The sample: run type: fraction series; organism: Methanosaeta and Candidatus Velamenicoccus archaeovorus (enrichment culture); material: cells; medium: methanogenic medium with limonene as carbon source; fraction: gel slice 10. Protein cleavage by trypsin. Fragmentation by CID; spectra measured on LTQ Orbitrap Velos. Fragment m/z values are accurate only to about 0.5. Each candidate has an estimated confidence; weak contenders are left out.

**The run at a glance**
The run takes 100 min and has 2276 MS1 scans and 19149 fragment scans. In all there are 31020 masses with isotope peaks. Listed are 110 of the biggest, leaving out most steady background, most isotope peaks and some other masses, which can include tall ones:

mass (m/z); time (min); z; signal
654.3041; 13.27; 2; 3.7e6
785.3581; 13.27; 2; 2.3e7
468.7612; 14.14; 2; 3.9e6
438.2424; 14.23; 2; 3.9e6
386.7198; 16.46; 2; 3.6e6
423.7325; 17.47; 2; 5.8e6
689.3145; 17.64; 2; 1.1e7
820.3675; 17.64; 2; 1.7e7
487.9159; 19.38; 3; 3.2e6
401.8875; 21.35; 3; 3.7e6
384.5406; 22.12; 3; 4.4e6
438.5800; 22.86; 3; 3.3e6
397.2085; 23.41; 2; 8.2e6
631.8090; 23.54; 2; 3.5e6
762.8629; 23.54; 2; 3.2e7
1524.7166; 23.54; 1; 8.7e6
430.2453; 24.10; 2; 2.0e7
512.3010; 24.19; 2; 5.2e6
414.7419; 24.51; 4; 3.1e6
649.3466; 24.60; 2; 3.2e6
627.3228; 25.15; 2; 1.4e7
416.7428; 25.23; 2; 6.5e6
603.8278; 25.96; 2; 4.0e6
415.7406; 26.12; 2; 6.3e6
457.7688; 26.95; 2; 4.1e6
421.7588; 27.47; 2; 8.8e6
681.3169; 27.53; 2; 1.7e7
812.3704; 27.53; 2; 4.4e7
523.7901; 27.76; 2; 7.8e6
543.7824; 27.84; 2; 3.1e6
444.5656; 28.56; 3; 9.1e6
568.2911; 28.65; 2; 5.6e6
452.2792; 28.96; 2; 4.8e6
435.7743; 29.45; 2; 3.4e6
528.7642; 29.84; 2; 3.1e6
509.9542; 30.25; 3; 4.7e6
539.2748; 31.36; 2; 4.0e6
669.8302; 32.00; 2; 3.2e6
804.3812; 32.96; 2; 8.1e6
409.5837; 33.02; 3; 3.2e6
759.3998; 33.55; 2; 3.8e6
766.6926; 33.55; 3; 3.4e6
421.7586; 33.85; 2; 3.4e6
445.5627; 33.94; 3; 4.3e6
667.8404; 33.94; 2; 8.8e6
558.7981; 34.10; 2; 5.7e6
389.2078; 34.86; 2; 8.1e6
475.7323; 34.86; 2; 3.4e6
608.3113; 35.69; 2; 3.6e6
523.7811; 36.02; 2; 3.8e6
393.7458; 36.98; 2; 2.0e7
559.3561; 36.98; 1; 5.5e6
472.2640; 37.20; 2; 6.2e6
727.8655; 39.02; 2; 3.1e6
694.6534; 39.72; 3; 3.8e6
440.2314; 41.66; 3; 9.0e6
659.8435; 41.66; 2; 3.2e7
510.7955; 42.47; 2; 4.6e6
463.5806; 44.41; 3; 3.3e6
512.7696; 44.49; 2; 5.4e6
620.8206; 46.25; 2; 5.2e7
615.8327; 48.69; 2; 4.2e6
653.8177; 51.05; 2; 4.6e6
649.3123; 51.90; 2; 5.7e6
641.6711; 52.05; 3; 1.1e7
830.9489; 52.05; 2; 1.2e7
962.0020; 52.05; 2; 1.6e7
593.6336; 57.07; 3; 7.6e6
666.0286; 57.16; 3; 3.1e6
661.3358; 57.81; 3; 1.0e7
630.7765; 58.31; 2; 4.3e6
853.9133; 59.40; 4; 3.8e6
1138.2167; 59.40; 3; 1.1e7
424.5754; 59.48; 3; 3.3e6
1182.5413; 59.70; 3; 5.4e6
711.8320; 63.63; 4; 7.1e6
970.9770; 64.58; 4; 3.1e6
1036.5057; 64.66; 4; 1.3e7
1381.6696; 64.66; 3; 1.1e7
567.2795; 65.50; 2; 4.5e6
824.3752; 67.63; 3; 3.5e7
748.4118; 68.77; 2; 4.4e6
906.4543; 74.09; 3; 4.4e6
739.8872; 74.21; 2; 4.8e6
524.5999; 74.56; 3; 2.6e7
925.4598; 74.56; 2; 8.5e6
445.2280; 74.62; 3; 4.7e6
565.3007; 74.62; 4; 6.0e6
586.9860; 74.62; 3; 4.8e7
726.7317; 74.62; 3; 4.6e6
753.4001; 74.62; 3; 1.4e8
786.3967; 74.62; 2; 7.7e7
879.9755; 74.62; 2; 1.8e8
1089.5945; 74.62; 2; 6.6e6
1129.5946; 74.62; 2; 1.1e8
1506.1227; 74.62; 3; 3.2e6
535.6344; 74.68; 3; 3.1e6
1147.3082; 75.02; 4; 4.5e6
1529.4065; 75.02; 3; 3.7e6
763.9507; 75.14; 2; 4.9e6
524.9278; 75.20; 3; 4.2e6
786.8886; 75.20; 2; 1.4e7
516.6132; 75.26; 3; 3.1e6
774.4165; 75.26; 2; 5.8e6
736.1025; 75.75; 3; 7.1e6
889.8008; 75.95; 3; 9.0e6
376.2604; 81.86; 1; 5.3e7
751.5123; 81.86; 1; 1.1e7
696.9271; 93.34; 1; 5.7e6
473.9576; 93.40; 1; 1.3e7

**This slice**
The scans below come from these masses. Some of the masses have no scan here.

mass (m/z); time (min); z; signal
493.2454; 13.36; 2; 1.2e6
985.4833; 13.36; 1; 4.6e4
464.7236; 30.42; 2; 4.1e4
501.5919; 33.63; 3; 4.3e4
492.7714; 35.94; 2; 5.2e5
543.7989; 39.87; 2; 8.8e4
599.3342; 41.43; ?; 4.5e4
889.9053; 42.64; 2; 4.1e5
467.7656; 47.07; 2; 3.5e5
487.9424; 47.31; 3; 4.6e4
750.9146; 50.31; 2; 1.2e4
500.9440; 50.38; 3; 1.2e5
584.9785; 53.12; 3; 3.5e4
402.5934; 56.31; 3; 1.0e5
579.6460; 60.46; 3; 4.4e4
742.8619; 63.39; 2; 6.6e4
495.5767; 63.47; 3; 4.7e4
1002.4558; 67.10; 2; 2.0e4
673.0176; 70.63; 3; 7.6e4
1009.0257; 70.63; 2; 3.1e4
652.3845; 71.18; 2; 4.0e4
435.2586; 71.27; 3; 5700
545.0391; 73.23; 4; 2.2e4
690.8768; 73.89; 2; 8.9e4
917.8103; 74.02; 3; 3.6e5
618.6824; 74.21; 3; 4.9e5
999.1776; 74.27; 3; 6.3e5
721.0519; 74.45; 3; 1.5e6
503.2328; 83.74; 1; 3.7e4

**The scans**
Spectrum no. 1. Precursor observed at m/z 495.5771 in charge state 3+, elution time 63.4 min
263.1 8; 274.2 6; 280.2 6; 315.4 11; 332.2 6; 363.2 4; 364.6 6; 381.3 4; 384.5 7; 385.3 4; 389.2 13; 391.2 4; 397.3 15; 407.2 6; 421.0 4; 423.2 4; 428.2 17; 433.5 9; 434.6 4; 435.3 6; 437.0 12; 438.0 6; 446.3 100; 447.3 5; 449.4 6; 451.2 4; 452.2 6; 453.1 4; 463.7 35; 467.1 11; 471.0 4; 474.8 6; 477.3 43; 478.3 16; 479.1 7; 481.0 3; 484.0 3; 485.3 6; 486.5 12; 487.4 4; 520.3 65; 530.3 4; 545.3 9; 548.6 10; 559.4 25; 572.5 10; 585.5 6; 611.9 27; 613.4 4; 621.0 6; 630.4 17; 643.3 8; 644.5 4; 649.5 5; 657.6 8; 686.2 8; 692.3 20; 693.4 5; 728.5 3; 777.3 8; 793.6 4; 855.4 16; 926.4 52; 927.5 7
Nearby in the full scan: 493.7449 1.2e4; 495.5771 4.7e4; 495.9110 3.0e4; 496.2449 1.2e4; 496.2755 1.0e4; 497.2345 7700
Ions assigned:
274.2: y2 +VR
389.2: y3 +D
446.3: y4 +G
559.4: y5 +I
630.4: y6 +A
793.6: y7 +Y
397.3: y7++
611.9: y11++
263.1: b2 +FD
545.3: b5 +PNA
692.3: b6 +F
855.4: b7 +Y
926.4: b8 +A
463.7: b8++
520.3: b9++ +I
548.6: b10++ +G
332.2: a3
428.2: b7++ or y4-H2O
447.3: y4 M+1
693.4: b6 M+1
927.5: b8 M+1
Proposed peptide: FDPNAFYAIGDVR
Estimated confidence: confident, 99%

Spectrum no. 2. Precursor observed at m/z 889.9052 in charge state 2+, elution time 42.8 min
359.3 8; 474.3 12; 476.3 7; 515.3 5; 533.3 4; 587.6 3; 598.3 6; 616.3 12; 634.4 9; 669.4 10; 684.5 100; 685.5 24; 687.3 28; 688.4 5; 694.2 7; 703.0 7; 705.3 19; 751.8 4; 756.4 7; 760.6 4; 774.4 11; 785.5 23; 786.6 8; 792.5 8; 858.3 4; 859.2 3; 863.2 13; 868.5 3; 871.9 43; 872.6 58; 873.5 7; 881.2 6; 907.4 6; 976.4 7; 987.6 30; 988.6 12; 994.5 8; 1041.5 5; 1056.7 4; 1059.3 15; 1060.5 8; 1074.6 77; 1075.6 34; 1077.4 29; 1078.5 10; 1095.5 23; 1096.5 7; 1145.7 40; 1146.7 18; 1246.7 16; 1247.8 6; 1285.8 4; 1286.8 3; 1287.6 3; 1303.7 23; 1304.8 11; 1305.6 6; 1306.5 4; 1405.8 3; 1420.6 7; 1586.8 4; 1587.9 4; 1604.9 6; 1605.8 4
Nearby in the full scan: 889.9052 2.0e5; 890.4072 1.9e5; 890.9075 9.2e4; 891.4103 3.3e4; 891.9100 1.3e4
Ions assigned:
359.3: y3 +ALR
474.3: y4 +D
587.6: y5 +I
684.5: y6 +P
785.5: y7 +T
872.6: y8 +S
987.6: y9 +D
1074.6: y10 +S
1145.7: y11 +A
1246.7: y12 +T
1303.7: y13 +G
703.0: y14++ +T
760.6: y15++ +D
476.3: b5
533.3: b6 +G
634.4: b7 +T
705.3: b8 +A
792.5: b9 +S
907.4: b10 +D
994.5: b11 +S
1095.5: b12 +T
1305.6: b14 +PI
1420.6: b15 +D
1604.9: b17 +AL
1056.7: y10-H2O
1285.8: y13-H2O
515.3: b6-H2O
616.3: b7-H2O
687.3: b8-H2O
774.4: b9-H2O
976.4: b11-H2O
1077.4: b12-H2O
1287.6: b14-H2O
1586.8: b17-H2O
881.2: prec-H2O++
685.5: y6 M+1
786.6: y7 M+1
873.5: y8 M+1
988.6: y9 M+1
1075.6: y10 M+1
1078.5: b12-H2O M+1
1096.5: b12 M+1
1146.7: y11 M+1
1247.8: y12 M+1
1286.8: y13-H2O M+1
1304.8: y13 M+1
1306.5: b14 M+1
1587.9: b17-H2O M+1
1605.8: b17 M+1
Proposed peptide: SGDDTGTASDSTPIDALR
Estimated confidence: confident, 99%

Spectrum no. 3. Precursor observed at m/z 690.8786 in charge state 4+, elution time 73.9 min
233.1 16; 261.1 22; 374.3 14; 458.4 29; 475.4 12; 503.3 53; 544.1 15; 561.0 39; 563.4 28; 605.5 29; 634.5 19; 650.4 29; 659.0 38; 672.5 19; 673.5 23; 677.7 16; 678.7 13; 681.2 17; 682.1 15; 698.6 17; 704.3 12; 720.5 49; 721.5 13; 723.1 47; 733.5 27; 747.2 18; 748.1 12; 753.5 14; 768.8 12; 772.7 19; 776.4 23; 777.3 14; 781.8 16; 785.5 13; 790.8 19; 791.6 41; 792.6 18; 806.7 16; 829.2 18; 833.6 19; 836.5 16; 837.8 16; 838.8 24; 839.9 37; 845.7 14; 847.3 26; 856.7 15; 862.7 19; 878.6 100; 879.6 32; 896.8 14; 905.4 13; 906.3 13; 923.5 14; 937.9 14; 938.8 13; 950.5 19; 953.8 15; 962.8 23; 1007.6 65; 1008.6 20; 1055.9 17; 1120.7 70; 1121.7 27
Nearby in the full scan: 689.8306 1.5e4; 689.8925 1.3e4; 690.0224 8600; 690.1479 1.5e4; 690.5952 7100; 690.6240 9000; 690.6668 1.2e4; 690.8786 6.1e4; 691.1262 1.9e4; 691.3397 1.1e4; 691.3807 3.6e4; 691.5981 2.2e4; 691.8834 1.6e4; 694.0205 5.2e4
Ions assigned:
503.3: y5
650.4: y6 +F
836.5: y7 +W
950.5: y8 +N
733.5: y13++
698.6: b14++
962.8: b19++
1055.9: b20++ +W
862.7: b9-H2O
790.8: y14++ or b16-H2O++
Proposed peptide: ILVLSASPVKDGNTTTLVNWFAEGAR selected as M+1
Estimated confidence: possible, 50%
Close rivals: ILVLSASPVKDGN[Deamidated]TTTLVNWFAEGAR (unlikely, 5%)

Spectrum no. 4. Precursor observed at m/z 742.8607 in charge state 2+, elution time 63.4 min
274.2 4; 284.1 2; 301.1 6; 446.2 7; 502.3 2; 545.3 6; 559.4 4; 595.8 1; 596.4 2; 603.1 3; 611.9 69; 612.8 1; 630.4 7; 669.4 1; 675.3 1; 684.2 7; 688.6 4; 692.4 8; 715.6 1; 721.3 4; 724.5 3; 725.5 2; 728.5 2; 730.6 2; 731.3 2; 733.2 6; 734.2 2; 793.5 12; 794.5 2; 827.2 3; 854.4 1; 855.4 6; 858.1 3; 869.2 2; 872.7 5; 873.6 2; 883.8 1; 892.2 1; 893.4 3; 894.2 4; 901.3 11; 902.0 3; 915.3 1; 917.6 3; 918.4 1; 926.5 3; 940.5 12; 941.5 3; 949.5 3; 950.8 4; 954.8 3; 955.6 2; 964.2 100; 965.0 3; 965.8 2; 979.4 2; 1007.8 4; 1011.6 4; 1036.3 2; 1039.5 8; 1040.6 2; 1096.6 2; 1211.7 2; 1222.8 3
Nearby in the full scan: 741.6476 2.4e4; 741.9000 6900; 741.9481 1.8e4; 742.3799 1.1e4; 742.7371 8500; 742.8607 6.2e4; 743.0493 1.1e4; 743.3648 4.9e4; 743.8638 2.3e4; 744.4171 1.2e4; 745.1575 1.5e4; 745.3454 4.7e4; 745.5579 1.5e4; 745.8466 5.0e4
Same neutral mass as scan 1, at another charge and at about the same time. Recurring here: that scan's b6, b7, b8, y2, y5, y6, y7 and y11++.
Ions assigned:
274.2: y2 +VR
559.4: y5 +IGD
630.4: y6 +A
793.5: y7 +Y
940.5: y8 +F
1222.8: y11 +PNA
611.9: y11++
545.3: b5
692.4: b6 +F
855.4: b7 +Y
926.5: b8 +A
1039.5: b9 +I
1096.6: b10 +G
794.5: y7 M+1
941.5: y8 M+1
1040.6: b9 M+1
Proposed peptide: FDPNAFYAIGDVR
Estimated confidence: confident, 99%

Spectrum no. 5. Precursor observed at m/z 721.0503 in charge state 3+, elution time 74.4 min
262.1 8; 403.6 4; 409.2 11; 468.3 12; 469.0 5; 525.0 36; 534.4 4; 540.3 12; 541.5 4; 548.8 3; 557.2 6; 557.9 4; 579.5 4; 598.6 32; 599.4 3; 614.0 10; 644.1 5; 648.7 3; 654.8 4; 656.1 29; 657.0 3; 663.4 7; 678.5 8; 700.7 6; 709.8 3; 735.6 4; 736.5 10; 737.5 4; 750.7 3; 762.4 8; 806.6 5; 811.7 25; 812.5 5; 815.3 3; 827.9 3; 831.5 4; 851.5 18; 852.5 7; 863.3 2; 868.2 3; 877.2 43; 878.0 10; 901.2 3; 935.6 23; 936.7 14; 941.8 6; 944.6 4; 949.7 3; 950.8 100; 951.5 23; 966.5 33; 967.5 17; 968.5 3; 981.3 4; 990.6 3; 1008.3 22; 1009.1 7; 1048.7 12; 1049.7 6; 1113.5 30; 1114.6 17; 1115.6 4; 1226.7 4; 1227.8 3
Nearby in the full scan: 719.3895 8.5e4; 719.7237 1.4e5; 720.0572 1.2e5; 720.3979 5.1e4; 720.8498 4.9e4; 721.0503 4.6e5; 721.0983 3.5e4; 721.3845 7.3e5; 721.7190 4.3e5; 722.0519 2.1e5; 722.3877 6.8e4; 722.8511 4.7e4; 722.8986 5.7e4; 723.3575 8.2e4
Ions assigned:
262.1: y2 +DK
409.2: y3 +F
540.3: y4 +M
736.5: y6 +PV
851.5: y7 +D
966.5: y8 +D
1113.5: y9 +F
557.2: y9++
1226.7: y10 +L
614.0: y10++
579.5: b5
735.6: b7 +VG
806.6: b8 +A
935.6: b9 +E
468.3: b9++
1048.7: b10 +L
525.0: b10++
598.6: b11++ +F
656.1: b12++ +D
811.7: b15++ +DPV
877.2: b16++ +M
950.8: b17++ +F
1008.3: b18++ +D
678.5: b6 or y11++
541.5: y4 M+1
737.5: y6 M+1
852.5: y7 M+1
936.7: b9 M+1
967.5: y8 M+1
1049.7: b10 M+1
1114.6: y9 M+1
1227.8: y10 M+1
Proposed peptide: RPLLVVGAELFDDPVMFDK
Estimated confidence: confident, 99%

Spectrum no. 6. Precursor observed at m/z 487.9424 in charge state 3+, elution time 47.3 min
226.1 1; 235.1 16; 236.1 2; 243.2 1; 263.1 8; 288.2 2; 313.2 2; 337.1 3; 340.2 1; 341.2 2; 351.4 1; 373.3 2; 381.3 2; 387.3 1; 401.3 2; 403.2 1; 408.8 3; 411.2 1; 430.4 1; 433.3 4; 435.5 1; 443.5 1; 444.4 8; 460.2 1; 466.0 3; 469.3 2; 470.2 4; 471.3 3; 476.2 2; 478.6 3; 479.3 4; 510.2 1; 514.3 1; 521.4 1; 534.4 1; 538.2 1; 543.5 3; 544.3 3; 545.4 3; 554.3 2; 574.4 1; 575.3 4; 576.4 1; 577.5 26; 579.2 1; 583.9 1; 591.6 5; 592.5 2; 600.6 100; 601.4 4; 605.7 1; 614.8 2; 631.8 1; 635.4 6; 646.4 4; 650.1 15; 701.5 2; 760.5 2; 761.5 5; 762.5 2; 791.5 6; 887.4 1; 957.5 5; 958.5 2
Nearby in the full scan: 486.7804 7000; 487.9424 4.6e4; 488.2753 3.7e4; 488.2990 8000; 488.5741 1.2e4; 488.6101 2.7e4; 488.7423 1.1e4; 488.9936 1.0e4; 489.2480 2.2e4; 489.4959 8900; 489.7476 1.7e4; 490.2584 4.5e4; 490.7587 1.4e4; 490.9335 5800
Ions assigned:
373.3: y3 +LLK
444.4: y4 +A
575.3: y5 +M
646.4: y6 +A
761.5: y7 +D
957.5: y9 +PV
479.3: y9++
543.5: y10++ +K
600.6: y11++ +N
650.1: y12++ +V
263.1: b2 +YV
408.8: b7++
470.2: y9-H2O++
235.1: a2
576.4: y5 M+1
762.5: y7 M+1
958.5: y9 M+1
Proposed peptide: YVNKPVDAMALLK
Estimated confidence: confident, 99%

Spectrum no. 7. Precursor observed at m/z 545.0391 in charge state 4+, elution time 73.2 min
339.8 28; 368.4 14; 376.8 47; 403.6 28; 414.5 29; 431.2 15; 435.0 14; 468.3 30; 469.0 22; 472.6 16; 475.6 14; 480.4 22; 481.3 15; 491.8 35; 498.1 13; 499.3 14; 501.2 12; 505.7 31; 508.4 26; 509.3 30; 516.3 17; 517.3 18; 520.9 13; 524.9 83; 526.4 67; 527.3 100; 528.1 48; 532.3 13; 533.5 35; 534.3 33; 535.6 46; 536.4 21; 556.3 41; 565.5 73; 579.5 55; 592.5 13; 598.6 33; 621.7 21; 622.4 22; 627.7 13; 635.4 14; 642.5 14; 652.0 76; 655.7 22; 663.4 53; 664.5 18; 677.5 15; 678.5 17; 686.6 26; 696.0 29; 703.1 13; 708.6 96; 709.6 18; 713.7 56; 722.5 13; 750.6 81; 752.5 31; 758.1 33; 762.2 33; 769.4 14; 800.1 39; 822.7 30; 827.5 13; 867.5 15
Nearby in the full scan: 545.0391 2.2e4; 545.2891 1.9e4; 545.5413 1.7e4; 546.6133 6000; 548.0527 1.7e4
Compared with scan 5, the neutral mass is about 16.00 Da heavier. Shared peaks include that scan's b5, b9++, b10++ and b11++. Shifted by that mass, divided by the ion's charge: that scan's y4 to 556.3, y6 to 752.5, y7 to 867.5, y9++ to 565.5.
Ions assigned:
556.3: y4
752.5: y6 +PV
867.5: y7 +D
565.5: y9++ +FD
686.6: y11++ +EL
750.6: y13++ +GA
800.1: y14++ +V
480.4: b4
579.5: b5 +V
678.5: b6 +V
339.8: b6++
468.3: b9++ +GAE
524.9: b10++ +L
598.6: b11++ +F
713.7: b13++ +DD
762.2: b14++ +P
Proposed peptide: RPLLVVGAELFDDPVM[Oxidation]FDK
Estimated confidence: confident, 99%

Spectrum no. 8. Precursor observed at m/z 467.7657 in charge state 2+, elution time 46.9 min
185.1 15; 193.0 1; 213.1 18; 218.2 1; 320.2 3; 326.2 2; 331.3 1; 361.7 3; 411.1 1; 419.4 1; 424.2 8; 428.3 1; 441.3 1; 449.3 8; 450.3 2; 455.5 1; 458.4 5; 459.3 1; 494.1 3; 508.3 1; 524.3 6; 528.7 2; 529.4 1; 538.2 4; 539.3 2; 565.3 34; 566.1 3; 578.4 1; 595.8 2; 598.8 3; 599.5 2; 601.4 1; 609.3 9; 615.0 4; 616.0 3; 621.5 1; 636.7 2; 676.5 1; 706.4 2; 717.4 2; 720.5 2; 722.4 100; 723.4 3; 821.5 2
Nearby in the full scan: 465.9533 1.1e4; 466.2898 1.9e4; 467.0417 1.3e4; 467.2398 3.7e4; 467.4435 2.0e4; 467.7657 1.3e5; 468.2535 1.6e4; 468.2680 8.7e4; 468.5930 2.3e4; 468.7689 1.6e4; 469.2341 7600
Ions assigned:
494.1: y4
609.3: y5 +D
722.4: y6 +I
361.7: y6++
821.5: y7 +V
213.1: b2 +LV
326.2: b3 +I
185.1: a2
723.4: y6 M+1
Proposed peptide: LVIDFEAK
Estimated confidence: confident, 98%

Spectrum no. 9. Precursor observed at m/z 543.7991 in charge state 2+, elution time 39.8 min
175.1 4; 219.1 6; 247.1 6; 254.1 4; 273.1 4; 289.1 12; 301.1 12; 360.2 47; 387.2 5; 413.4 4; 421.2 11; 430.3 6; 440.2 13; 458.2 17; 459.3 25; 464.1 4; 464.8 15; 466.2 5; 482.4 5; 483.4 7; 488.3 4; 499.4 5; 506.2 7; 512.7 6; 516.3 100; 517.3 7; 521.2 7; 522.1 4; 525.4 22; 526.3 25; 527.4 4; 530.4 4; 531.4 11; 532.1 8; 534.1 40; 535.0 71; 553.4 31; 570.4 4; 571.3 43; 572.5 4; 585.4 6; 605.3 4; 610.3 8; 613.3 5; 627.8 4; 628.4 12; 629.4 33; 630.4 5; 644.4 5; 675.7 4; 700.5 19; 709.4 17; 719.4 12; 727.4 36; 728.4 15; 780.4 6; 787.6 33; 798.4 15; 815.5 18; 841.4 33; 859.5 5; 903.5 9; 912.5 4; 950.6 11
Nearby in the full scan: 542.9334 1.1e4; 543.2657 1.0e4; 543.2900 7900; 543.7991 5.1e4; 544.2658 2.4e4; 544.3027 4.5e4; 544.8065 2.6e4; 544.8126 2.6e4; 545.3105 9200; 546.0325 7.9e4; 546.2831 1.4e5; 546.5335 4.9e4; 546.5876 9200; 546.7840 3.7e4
Ions assigned:
175.1: y1 +R
289.1: y2 +N
360.2: y3 +A
459.3: y4 +V
516.3: y5 +G
629.4: y6 +L
700.5: y7 +A
815.5: y8 +D
464.8: y9++ +L
387.2: b4
458.2: b5 +A
571.3: b6 +L
628.4: b7 +G
727.4: b8 +V
798.4: b9 +A
912.5: b10 +N
499.4: y5-NH3
254.1: b3-H2O
440.2: b5-H2O
553.4: b6-H2O
610.3: b7-H2O
709.4: b8-H2O
780.4: b9-H2O
535.0: prec-H2O++
517.3: y5 M+1
572.5: b6 M+1
630.4: y6 M+1
728.4: b8 M+1
Proposed peptide: GTLDALGVANR
Estimated confidence: confident, 99%

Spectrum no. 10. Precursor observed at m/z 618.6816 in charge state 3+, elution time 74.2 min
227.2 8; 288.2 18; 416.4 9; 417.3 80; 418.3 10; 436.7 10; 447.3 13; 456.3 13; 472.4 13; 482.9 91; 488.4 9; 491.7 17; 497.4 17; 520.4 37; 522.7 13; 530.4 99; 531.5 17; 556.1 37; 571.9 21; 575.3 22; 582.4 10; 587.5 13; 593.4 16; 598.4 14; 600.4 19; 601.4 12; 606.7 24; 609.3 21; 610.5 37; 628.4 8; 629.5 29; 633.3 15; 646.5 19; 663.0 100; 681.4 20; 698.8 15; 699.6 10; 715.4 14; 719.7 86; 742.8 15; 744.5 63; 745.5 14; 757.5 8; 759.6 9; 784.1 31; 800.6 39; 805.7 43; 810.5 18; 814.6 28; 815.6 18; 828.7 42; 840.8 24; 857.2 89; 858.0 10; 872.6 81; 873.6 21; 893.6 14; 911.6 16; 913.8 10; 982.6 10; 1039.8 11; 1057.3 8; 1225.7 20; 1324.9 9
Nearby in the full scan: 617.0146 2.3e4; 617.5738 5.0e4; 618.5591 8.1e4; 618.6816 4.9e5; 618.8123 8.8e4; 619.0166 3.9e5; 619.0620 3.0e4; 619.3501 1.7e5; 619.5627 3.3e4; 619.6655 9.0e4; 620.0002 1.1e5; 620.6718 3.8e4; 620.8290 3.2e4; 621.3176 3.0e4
Ions assigned:
288.2: y2 +LR
417.3: y3 +E
530.4: y4 +L
629.5: y5 +V
744.5: y6 +D
815.6: y7 +A
872.6: y8 +G
472.4: y9++ +A
587.5: y11++ +ET
814.6: y16++
227.2: b2 +LI
497.4: b5 +AQA
610.5: b6 +I
681.4: b7 +A
810.5: b8 +E
911.6: b9 +T
456.3: b9++
982.6: b10 +A
491.7: b10++
1039.8: b11 +G
520.4: b11++
556.1: b12++ +A
1225.7: b13 +D
1324.9: b14 +V
663.0: b14++
719.7: b15++ +L
784.1: b16++ +E
840.8: b17++ +L
805.7: y16-H2O++
593.4: b6-NH3
893.6: b9-H2O
482.9: b10-H2O++
582.4: a6
418.3: y3 M+1
531.5: y4 M+1
745.5: y6 M+1
873.6: y8 M+1
Proposed peptide: LIAQAIAETAGADVLELR
Estimated confidence: confident, 99%

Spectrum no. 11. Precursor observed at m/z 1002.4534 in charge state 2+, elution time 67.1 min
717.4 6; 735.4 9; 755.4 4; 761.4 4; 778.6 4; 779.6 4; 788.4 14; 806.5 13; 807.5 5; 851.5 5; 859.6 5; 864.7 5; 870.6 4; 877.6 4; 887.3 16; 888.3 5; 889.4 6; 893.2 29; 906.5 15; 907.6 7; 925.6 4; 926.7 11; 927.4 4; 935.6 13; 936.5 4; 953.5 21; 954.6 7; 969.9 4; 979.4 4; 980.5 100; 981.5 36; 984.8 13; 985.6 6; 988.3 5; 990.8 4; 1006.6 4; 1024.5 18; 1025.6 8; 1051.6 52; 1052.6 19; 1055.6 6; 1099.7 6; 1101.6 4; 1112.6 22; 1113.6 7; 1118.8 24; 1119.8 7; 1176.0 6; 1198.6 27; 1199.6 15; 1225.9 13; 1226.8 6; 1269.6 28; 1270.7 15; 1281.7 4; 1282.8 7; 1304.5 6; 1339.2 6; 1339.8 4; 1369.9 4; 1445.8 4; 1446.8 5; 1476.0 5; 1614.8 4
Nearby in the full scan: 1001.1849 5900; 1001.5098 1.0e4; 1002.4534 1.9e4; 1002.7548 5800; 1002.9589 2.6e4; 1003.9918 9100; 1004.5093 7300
Ions assigned:
755.4: y6
980.5: y9 +PAG
1051.6: y10 +A
1198.6: y11 +F
1269.6: y12 +A
887.3: y16++
735.4: b6
806.5: b7 +A
953.5: b8 +F
1024.5: b9 +A
1614.8: b15
717.4: b6-H2O
788.4: b7-H2O
935.6: b8-H2O
1006.6: b9-H2O
925.6: a8
807.5: b7 M+1
936.5: b8-H2O M+1
954.6: b8 M+1
981.5: y9 M+1
1025.6: b9 M+1
1052.6: y10 M+1
1199.6: y11 M+1
1270.7: y12 M+1
Proposed peptide: TEFEEVAFAPAGSMFDQK
Estimated confidence: probable, 90%

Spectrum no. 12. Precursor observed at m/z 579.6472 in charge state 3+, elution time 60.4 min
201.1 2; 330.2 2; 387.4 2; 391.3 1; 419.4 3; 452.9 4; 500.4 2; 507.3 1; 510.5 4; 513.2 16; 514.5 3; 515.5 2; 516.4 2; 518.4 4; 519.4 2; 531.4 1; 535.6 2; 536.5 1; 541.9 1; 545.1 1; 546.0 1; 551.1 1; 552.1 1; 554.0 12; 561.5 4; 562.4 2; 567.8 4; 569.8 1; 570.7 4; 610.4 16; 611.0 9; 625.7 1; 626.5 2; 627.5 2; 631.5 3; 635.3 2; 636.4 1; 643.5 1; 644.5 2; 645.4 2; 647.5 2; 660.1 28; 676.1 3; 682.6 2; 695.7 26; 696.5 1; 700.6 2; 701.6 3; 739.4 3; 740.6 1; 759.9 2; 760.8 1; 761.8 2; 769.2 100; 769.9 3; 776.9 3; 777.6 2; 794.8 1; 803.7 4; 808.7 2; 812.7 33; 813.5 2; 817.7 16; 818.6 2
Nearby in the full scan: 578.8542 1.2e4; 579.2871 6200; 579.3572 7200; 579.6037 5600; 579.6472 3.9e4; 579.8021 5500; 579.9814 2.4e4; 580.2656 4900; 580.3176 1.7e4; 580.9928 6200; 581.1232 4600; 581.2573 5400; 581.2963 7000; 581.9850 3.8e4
Ions assigned:
387.4: y3 +VLR
452.9: y7++
510.5: y8++ +D
554.0: y9++ +S
610.4: y10++ +L
660.1: y11++ +V
695.7: y12++ +A
769.2: y13++ +F
513.2: y13+++
812.7: y14++ +S
201.1: b2 +LS
419.4: b4 +FA
518.4: b5 +V
631.5: b6 +L
676.1: b12++
330.2: b3-H2O
500.4: b5-H2O
519.4: b5 M+1
Proposed peptide: LSFAVLSDEKMEVLR
Estimated confidence: confident, 99%

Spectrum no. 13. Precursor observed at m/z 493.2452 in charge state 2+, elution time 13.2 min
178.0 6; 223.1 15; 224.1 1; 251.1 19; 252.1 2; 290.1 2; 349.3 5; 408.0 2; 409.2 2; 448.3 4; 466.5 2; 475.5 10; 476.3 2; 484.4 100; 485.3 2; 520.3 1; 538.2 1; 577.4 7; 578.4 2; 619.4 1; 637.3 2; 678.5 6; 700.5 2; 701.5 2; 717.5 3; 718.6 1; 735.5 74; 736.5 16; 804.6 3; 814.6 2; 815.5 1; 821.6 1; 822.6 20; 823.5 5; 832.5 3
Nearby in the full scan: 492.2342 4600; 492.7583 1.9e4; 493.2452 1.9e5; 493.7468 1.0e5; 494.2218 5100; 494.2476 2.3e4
Ions assigned:
349.3: y3 +TTK
448.3: y4 +V
577.4: y5 +E
678.5: y6 +T
735.5: y7 +G
822.6: y8 +S
251.1: b2 +YS
409.2: b4 +GT
637.3: b6 +EV
717.5: y7-H2O
804.6: y8-H2O
290.1: b3-H2O
223.1: a2
484.4: prec-H2O++
578.4: y5 M+1
718.6: y7-H2O M+1
736.5: y7 M+1
823.5: y8 M+1
Proposed peptide: YSGTEVTTK
Estimated confidence: confident, 99%

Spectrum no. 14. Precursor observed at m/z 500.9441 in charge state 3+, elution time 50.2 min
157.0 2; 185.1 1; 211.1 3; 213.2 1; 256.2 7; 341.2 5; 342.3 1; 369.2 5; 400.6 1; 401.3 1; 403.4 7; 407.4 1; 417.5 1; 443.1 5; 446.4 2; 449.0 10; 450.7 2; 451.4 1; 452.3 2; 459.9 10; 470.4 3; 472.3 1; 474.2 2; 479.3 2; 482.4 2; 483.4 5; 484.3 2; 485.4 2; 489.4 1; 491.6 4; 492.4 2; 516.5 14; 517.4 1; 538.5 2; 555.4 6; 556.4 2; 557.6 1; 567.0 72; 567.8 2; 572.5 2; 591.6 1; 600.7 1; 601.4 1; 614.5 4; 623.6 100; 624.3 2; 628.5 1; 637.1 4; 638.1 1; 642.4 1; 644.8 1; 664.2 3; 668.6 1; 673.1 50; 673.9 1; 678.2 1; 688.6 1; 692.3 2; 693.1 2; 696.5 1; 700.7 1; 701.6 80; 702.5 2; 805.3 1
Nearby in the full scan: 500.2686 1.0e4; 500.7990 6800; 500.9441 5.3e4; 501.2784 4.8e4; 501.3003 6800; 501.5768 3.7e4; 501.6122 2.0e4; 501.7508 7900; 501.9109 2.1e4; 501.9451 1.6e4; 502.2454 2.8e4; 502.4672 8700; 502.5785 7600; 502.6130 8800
Ions assigned:
403.4: y6++
459.9: y7++ +L
516.5: y8++ +I
567.0: y9++ +T
623.6: y10++ +I
673.1: y11++ +V
449.0: y11+++
701.6: y12++ +G
256.2: b3 +VGV
369.2: b4 +I
470.4: b5 +T
614.5: y10-H2O++
341.2: a4
Proposed peptide: VGVITILYDHSQR
Estimated confidence: confident, 99%

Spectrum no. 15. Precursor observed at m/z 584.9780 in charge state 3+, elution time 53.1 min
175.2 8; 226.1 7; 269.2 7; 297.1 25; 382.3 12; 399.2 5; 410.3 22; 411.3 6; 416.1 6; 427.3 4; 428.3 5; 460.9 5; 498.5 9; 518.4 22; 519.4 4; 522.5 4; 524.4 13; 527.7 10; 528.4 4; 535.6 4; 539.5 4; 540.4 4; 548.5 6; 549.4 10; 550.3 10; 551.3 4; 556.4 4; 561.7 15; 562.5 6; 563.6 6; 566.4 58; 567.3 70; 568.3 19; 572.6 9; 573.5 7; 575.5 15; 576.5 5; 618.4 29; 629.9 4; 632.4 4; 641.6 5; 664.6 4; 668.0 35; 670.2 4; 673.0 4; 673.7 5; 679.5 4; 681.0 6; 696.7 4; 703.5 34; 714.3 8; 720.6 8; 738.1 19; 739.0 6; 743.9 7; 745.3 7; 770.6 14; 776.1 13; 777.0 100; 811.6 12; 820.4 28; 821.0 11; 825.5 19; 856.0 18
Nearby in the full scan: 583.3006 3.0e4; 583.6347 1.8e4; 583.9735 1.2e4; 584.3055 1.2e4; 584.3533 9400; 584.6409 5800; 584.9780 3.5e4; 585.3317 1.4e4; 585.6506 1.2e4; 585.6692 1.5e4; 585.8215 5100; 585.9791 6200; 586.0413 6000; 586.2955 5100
Compared with scan 12, this peptide measures about 15.99 Da heavier. Moved by the same mass, divided by the ion's charge: that scan's y7++ to 460.9, y9++ to 561.7, y10++ to 618.4, y11++ to 668.0, y12++ to 703.5.
Ions assigned:
175.2: y1 +R
460.9: y7++
561.7: y9++ +SD
618.4: y10++ +L
668.0: y11++ +V
703.5: y12++ +A
777.0: y13++ +F
820.4: y14++ +S
811.6: y14-H2O++
518.4: b5 or y8++
Proposed peptide: LSFAVLSDEKM[Oxidation]EVLR
Estimated confidence: confident, 99%

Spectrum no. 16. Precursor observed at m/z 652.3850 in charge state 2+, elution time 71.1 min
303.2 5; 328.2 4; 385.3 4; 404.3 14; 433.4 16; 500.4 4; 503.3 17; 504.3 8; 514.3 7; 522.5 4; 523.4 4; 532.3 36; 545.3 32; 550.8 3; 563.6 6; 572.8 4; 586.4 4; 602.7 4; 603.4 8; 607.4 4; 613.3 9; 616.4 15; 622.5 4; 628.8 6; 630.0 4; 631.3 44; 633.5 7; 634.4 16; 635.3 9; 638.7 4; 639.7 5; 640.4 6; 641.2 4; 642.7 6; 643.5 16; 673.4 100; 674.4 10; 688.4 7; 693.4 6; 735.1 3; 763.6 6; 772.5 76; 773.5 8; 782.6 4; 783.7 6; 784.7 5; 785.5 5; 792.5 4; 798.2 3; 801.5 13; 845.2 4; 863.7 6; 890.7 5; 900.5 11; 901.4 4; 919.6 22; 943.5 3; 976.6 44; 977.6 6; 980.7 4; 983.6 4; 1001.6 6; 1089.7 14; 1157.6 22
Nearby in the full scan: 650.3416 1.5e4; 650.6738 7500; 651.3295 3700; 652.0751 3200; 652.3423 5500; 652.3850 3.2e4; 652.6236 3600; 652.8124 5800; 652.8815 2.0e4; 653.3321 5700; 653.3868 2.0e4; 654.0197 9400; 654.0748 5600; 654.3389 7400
Ions assigned:
303.2: y3 +GVK
404.3: y4 +T
503.3: y5 +V
616.4: y6 +I
673.4: y7 +G
772.5: y8 +V
919.6: y9 +F
976.6: y10 +G
1089.7: y11 +L
545.3: y11++
328.2: b3 +VDL
385.3: b4 +G
532.3: b5 +F
631.3: b6 +V
688.4: b7 +G
801.5: b8 +I
900.5: b9 +V
1001.6: b10 +T
1157.6: b12 +GV
514.3: b5-H2O
613.3: b6-H2O
983.6: b10-H2O
643.5: prec-H2O++
674.4: y7 M+1
901.4: b9 M+1
977.6: y10 M+1
Proposed peptide: VDLGFVGIVTGVK
Estimated confidence: confident, 99%

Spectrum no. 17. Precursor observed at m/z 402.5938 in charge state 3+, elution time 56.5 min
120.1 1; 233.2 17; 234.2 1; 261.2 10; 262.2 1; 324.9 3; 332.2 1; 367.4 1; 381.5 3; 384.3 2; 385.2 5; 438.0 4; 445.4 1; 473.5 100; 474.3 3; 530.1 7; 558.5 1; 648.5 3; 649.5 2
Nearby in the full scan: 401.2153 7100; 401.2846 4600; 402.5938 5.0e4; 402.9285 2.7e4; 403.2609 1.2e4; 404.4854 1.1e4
Ions assigned:
648.5: y5
324.9: y5++
381.5: y6++ +L
438.0: y7++ +L
473.5: y8++ +A
530.1: y9++ +I
261.2: b2 +FI
332.2: b3 +A
445.4: b4 +L
558.5: b5 +L
233.2: a2
649.5: y5 M+1
Proposed peptide: FIALLPYLKK
Estimated confidence: confident, 99%

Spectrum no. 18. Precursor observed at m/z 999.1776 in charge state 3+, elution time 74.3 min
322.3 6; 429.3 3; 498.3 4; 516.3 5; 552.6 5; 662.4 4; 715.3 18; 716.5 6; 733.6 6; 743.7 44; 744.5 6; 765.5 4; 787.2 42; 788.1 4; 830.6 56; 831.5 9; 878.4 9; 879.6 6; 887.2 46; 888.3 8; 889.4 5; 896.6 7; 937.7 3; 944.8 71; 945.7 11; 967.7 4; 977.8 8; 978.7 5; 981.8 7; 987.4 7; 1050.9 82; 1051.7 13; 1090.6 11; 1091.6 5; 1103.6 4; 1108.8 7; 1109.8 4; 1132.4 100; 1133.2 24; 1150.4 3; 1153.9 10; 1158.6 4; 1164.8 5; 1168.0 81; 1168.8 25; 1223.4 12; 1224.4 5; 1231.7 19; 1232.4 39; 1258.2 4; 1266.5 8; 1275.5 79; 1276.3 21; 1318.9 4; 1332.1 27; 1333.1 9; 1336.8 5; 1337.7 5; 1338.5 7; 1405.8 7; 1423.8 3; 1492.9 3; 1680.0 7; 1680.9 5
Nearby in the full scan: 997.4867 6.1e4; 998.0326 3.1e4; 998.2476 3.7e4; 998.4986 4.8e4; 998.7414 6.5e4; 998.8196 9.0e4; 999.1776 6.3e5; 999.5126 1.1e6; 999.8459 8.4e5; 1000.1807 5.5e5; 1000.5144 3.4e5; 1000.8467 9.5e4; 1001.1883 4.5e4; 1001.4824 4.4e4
Ions assigned:
322.3: y2 +FR
1103.6: y10
743.7: y14++
787.2: y15++ +S
830.6: y16++ +S
887.2: y17++ +I
944.8: y18++ +D
1050.9: y20++ +VL
1132.4: y21++ +Y
1168.0: y22++ +A
1231.7: y23++ +Q
1275.5: y24++ +S
1332.1: y25++ +L
662.4: b6
896.6: b8 +AY
1108.8: b10 +VL
1336.8: b12 +DI
1423.8: b13 +S
1337.7: b26++
1158.6: y22-H2O++
429.3: b4-H2O
516.3: b5-H2O
715.3: b7-H2O
1090.6: b10-H2O
1223.4: b11 or y23-NH3++
716.5: b7-H2O M+1
1109.8: b10 M+1
Proposed peptide: EGFLSQAYVLDISSPGLDRPLATAGDFR
Estimated confidence: probable, 90%

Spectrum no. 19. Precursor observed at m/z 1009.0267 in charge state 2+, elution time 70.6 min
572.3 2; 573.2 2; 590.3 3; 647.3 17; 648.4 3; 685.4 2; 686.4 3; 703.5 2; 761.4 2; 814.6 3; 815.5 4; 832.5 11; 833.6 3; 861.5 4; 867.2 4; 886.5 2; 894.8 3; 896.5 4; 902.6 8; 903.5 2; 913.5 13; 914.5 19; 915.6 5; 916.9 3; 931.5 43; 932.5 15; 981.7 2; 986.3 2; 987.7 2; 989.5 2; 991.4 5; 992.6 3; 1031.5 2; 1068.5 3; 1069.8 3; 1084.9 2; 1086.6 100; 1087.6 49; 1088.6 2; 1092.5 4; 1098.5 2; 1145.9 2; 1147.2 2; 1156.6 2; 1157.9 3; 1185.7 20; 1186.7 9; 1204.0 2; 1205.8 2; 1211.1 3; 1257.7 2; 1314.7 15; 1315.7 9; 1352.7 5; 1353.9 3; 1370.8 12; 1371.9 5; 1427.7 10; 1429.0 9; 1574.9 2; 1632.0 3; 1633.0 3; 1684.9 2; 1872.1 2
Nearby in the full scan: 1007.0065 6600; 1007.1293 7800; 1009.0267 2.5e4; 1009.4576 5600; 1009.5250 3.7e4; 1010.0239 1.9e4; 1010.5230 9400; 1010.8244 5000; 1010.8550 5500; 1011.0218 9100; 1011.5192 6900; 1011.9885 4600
Ions assigned:
647.3: y5
861.5: y7 +TI
989.5: y8 +Q
1086.6: y9 +P
1185.7: y10 +V
1314.7: y11 +E
1632.0: y14 +GFL
902.6: y16++ +AT
832.5: b8
931.5: b9 +V
1156.6: b11 +PQ
1257.7: b12 +T
1370.8: b13 +I
1684.9: b16 +GQE
1068.5: y9-H2O
685.4: b7-H2O
686.4: b7-NH3
815.5: b8-NH3
913.5: b9-H2O
914.5: b9-NH3
1352.7: b13-H2O
1427.7: y12 or b14
648.4: y5 M+1
833.6: b8 M+1
915.6: b9-NH3 M+1
932.5: b9 M+1
1087.6: y9 M+1
1186.7: y10 M+1
1315.7: y11 M+1
1371.9: b13 M+1
1633.0: y14 M+1
Proposed peptide: NVATGFLEVPQTIGQEWK
Estimated confidence: confident, 99%

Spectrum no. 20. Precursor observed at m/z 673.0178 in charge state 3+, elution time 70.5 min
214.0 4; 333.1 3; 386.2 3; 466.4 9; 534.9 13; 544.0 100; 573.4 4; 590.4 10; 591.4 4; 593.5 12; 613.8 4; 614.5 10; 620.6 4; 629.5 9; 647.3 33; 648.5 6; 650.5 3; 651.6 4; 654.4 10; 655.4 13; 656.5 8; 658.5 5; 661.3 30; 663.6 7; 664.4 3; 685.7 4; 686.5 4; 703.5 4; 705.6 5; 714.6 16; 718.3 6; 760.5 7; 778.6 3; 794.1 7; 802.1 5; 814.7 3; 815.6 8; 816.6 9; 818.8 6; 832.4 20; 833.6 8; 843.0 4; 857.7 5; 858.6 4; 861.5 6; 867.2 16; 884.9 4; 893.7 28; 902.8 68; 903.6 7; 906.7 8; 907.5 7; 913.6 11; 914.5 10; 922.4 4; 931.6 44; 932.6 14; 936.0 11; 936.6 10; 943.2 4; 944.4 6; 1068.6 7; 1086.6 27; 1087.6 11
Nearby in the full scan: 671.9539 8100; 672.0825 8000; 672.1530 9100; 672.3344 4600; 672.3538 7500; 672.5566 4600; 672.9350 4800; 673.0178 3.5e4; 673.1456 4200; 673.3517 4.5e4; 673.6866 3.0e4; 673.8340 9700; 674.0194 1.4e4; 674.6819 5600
Same neutral mass as scan 19, in a different charge state and at about the same time. Shared peaks include scan 19's b8, b9, y5, y7, y9 and y16++.
Ions assigned:
647.3: y5
760.5: y6 +I
861.5: y7 +T
1086.6: y9 +PQ
544.0: y9++
593.5: y10++ +V
816.6: y14++
867.2: y15++ +T
902.8: y16++ +A
386.2: b4
703.5: b7 +GFL
832.4: b8 +E
931.6: b9 +V
466.4: b9++
778.6: b15++
843.0: b16++ +E
936.0: b17++ +W
1068.6: y9-H2O
534.9: y9-H2O++
893.7: y16-H2O++
913.6: b9-H2O
590.4: y4 or b6
629.5: b12++ or y5-H2O
714.6: y12++ or b14++
833.6: b8 M+1
932.6: b9 M+1
1087.6: y9 M+1
Proposed peptide: NVATGFLEVPQTIGQEWK
Estimated confidence: confident, 99%

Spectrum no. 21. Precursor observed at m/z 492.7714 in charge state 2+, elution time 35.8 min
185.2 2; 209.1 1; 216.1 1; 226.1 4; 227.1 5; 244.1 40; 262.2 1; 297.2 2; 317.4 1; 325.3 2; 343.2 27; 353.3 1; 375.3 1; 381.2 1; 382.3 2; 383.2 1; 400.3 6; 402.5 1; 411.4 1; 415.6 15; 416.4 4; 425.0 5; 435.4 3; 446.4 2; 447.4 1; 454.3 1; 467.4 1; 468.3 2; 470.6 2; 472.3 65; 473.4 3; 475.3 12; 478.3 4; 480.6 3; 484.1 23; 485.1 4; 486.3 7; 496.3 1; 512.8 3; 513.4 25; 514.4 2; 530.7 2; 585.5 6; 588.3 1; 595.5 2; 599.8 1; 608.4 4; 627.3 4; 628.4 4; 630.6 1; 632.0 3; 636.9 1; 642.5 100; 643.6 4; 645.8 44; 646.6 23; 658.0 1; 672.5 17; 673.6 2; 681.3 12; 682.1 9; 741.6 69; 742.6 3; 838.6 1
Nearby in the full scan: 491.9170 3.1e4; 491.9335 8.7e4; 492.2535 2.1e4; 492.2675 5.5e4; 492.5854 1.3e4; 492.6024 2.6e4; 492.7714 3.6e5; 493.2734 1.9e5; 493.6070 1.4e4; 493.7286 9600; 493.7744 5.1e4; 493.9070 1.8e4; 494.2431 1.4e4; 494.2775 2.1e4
Ions assigned:
472.3: y4
585.5: y5 +I
642.5: y6 +G
741.6: y7 +V
435.4: y8++ +Q
244.1: b2 +DQ
343.2: b3 +V
400.3: b4 +G
513.4: b5 +I
226.1: b2-H2O
227.1: b2-NH3
484.1: prec-H2O++
473.4: y4 M+1
514.4: b5 M+1
643.6: y6 M+1
742.6: y7 M+1
Proposed peptide: DQVGIPLDK
Estimated confidence: confident, 99%

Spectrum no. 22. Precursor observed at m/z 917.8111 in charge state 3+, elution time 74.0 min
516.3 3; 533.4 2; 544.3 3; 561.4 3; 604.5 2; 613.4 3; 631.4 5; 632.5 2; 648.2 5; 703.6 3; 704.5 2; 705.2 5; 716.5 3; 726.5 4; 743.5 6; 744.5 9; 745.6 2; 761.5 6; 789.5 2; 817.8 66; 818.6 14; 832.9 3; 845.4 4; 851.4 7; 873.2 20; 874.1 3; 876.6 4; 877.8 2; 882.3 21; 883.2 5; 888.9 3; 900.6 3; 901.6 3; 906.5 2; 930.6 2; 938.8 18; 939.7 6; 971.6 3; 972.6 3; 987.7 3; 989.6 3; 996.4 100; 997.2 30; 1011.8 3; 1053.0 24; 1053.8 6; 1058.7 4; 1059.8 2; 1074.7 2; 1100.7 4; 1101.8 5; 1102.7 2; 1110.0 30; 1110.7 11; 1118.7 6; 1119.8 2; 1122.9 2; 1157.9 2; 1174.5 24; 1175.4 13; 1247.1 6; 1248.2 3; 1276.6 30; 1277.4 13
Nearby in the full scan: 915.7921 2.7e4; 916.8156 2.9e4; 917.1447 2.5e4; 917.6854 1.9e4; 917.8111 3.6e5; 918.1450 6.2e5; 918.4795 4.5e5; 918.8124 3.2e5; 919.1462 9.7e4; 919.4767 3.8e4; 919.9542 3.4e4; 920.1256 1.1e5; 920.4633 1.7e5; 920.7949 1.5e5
Ions assigned:
533.4: y5
604.5: y6 +A
930.6: y9 +NIV
1058.7: y10 +Q
817.8: y15++
882.3: y16++ +E
938.8: y17++ +L
996.4: y18++ +D
1053.0: y19++ +I
1174.5: y21++ +EN
761.5: b7
876.6: b8 +D
989.6: b9 +L
1118.7: b10 +E
1074.7: b19++
873.2: y16-H2O++
744.5: b7-NH3
1110.0: b20++ or y20++
745.6: b7-NH3 M+1
1059.8: y10 M+1
1119.8: b10 M+1
Proposed peptide: SIGFENIDLEPEIHVQNIVASADLK
Estimated confidence: confident, 99%

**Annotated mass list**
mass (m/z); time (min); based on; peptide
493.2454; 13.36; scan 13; YSGTEVTTK
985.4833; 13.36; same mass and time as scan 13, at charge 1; YSGTEVTTK
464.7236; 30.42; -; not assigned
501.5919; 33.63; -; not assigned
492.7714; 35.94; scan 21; DQVGIPLDK
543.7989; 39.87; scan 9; GTLDALGVANR
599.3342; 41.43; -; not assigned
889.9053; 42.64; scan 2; SGDDTGTASDSTPIDALR
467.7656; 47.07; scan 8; LVIDFEAK
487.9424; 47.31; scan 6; YVNKPVDAMALLK
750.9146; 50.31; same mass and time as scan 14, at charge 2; VGVITILYDHSQR
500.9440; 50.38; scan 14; VGVITILYDHSQR
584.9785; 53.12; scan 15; LSFAVLSDEKM[Oxidation]EVLR
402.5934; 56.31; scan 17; FIALLPYLKK
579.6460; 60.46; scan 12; LSFAVLSDEKMEVLR
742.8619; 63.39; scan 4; FDPNAFYAIGDVR
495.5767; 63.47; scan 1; FDPNAFYAIGDVR
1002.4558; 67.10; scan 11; TEFEEVAFAPAGSMFDQK
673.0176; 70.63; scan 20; NVATGFLEVPQTIGQEWK
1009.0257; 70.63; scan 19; NVATGFLEVPQTIGQEWK
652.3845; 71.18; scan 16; VDLGFVGIVTGVK
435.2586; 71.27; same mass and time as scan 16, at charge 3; VDLGFVGIVTGVK
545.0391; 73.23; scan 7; RPLLVVGAELFDDPVM[Oxidation]FDK
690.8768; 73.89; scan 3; ILVLSASPVKDGNTTTLVNWFAEGAR selected as M+1 (uncertain)
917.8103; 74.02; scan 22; SIGFENIDLEPEIHVQNIVASADLK
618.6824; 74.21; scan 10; LIAQAIAETAGADVLELR
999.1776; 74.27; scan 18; EGFLSQAYVLDISSPGLDRPLATAGDFR
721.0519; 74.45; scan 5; RPLLVVGAELFDDPVMFDK
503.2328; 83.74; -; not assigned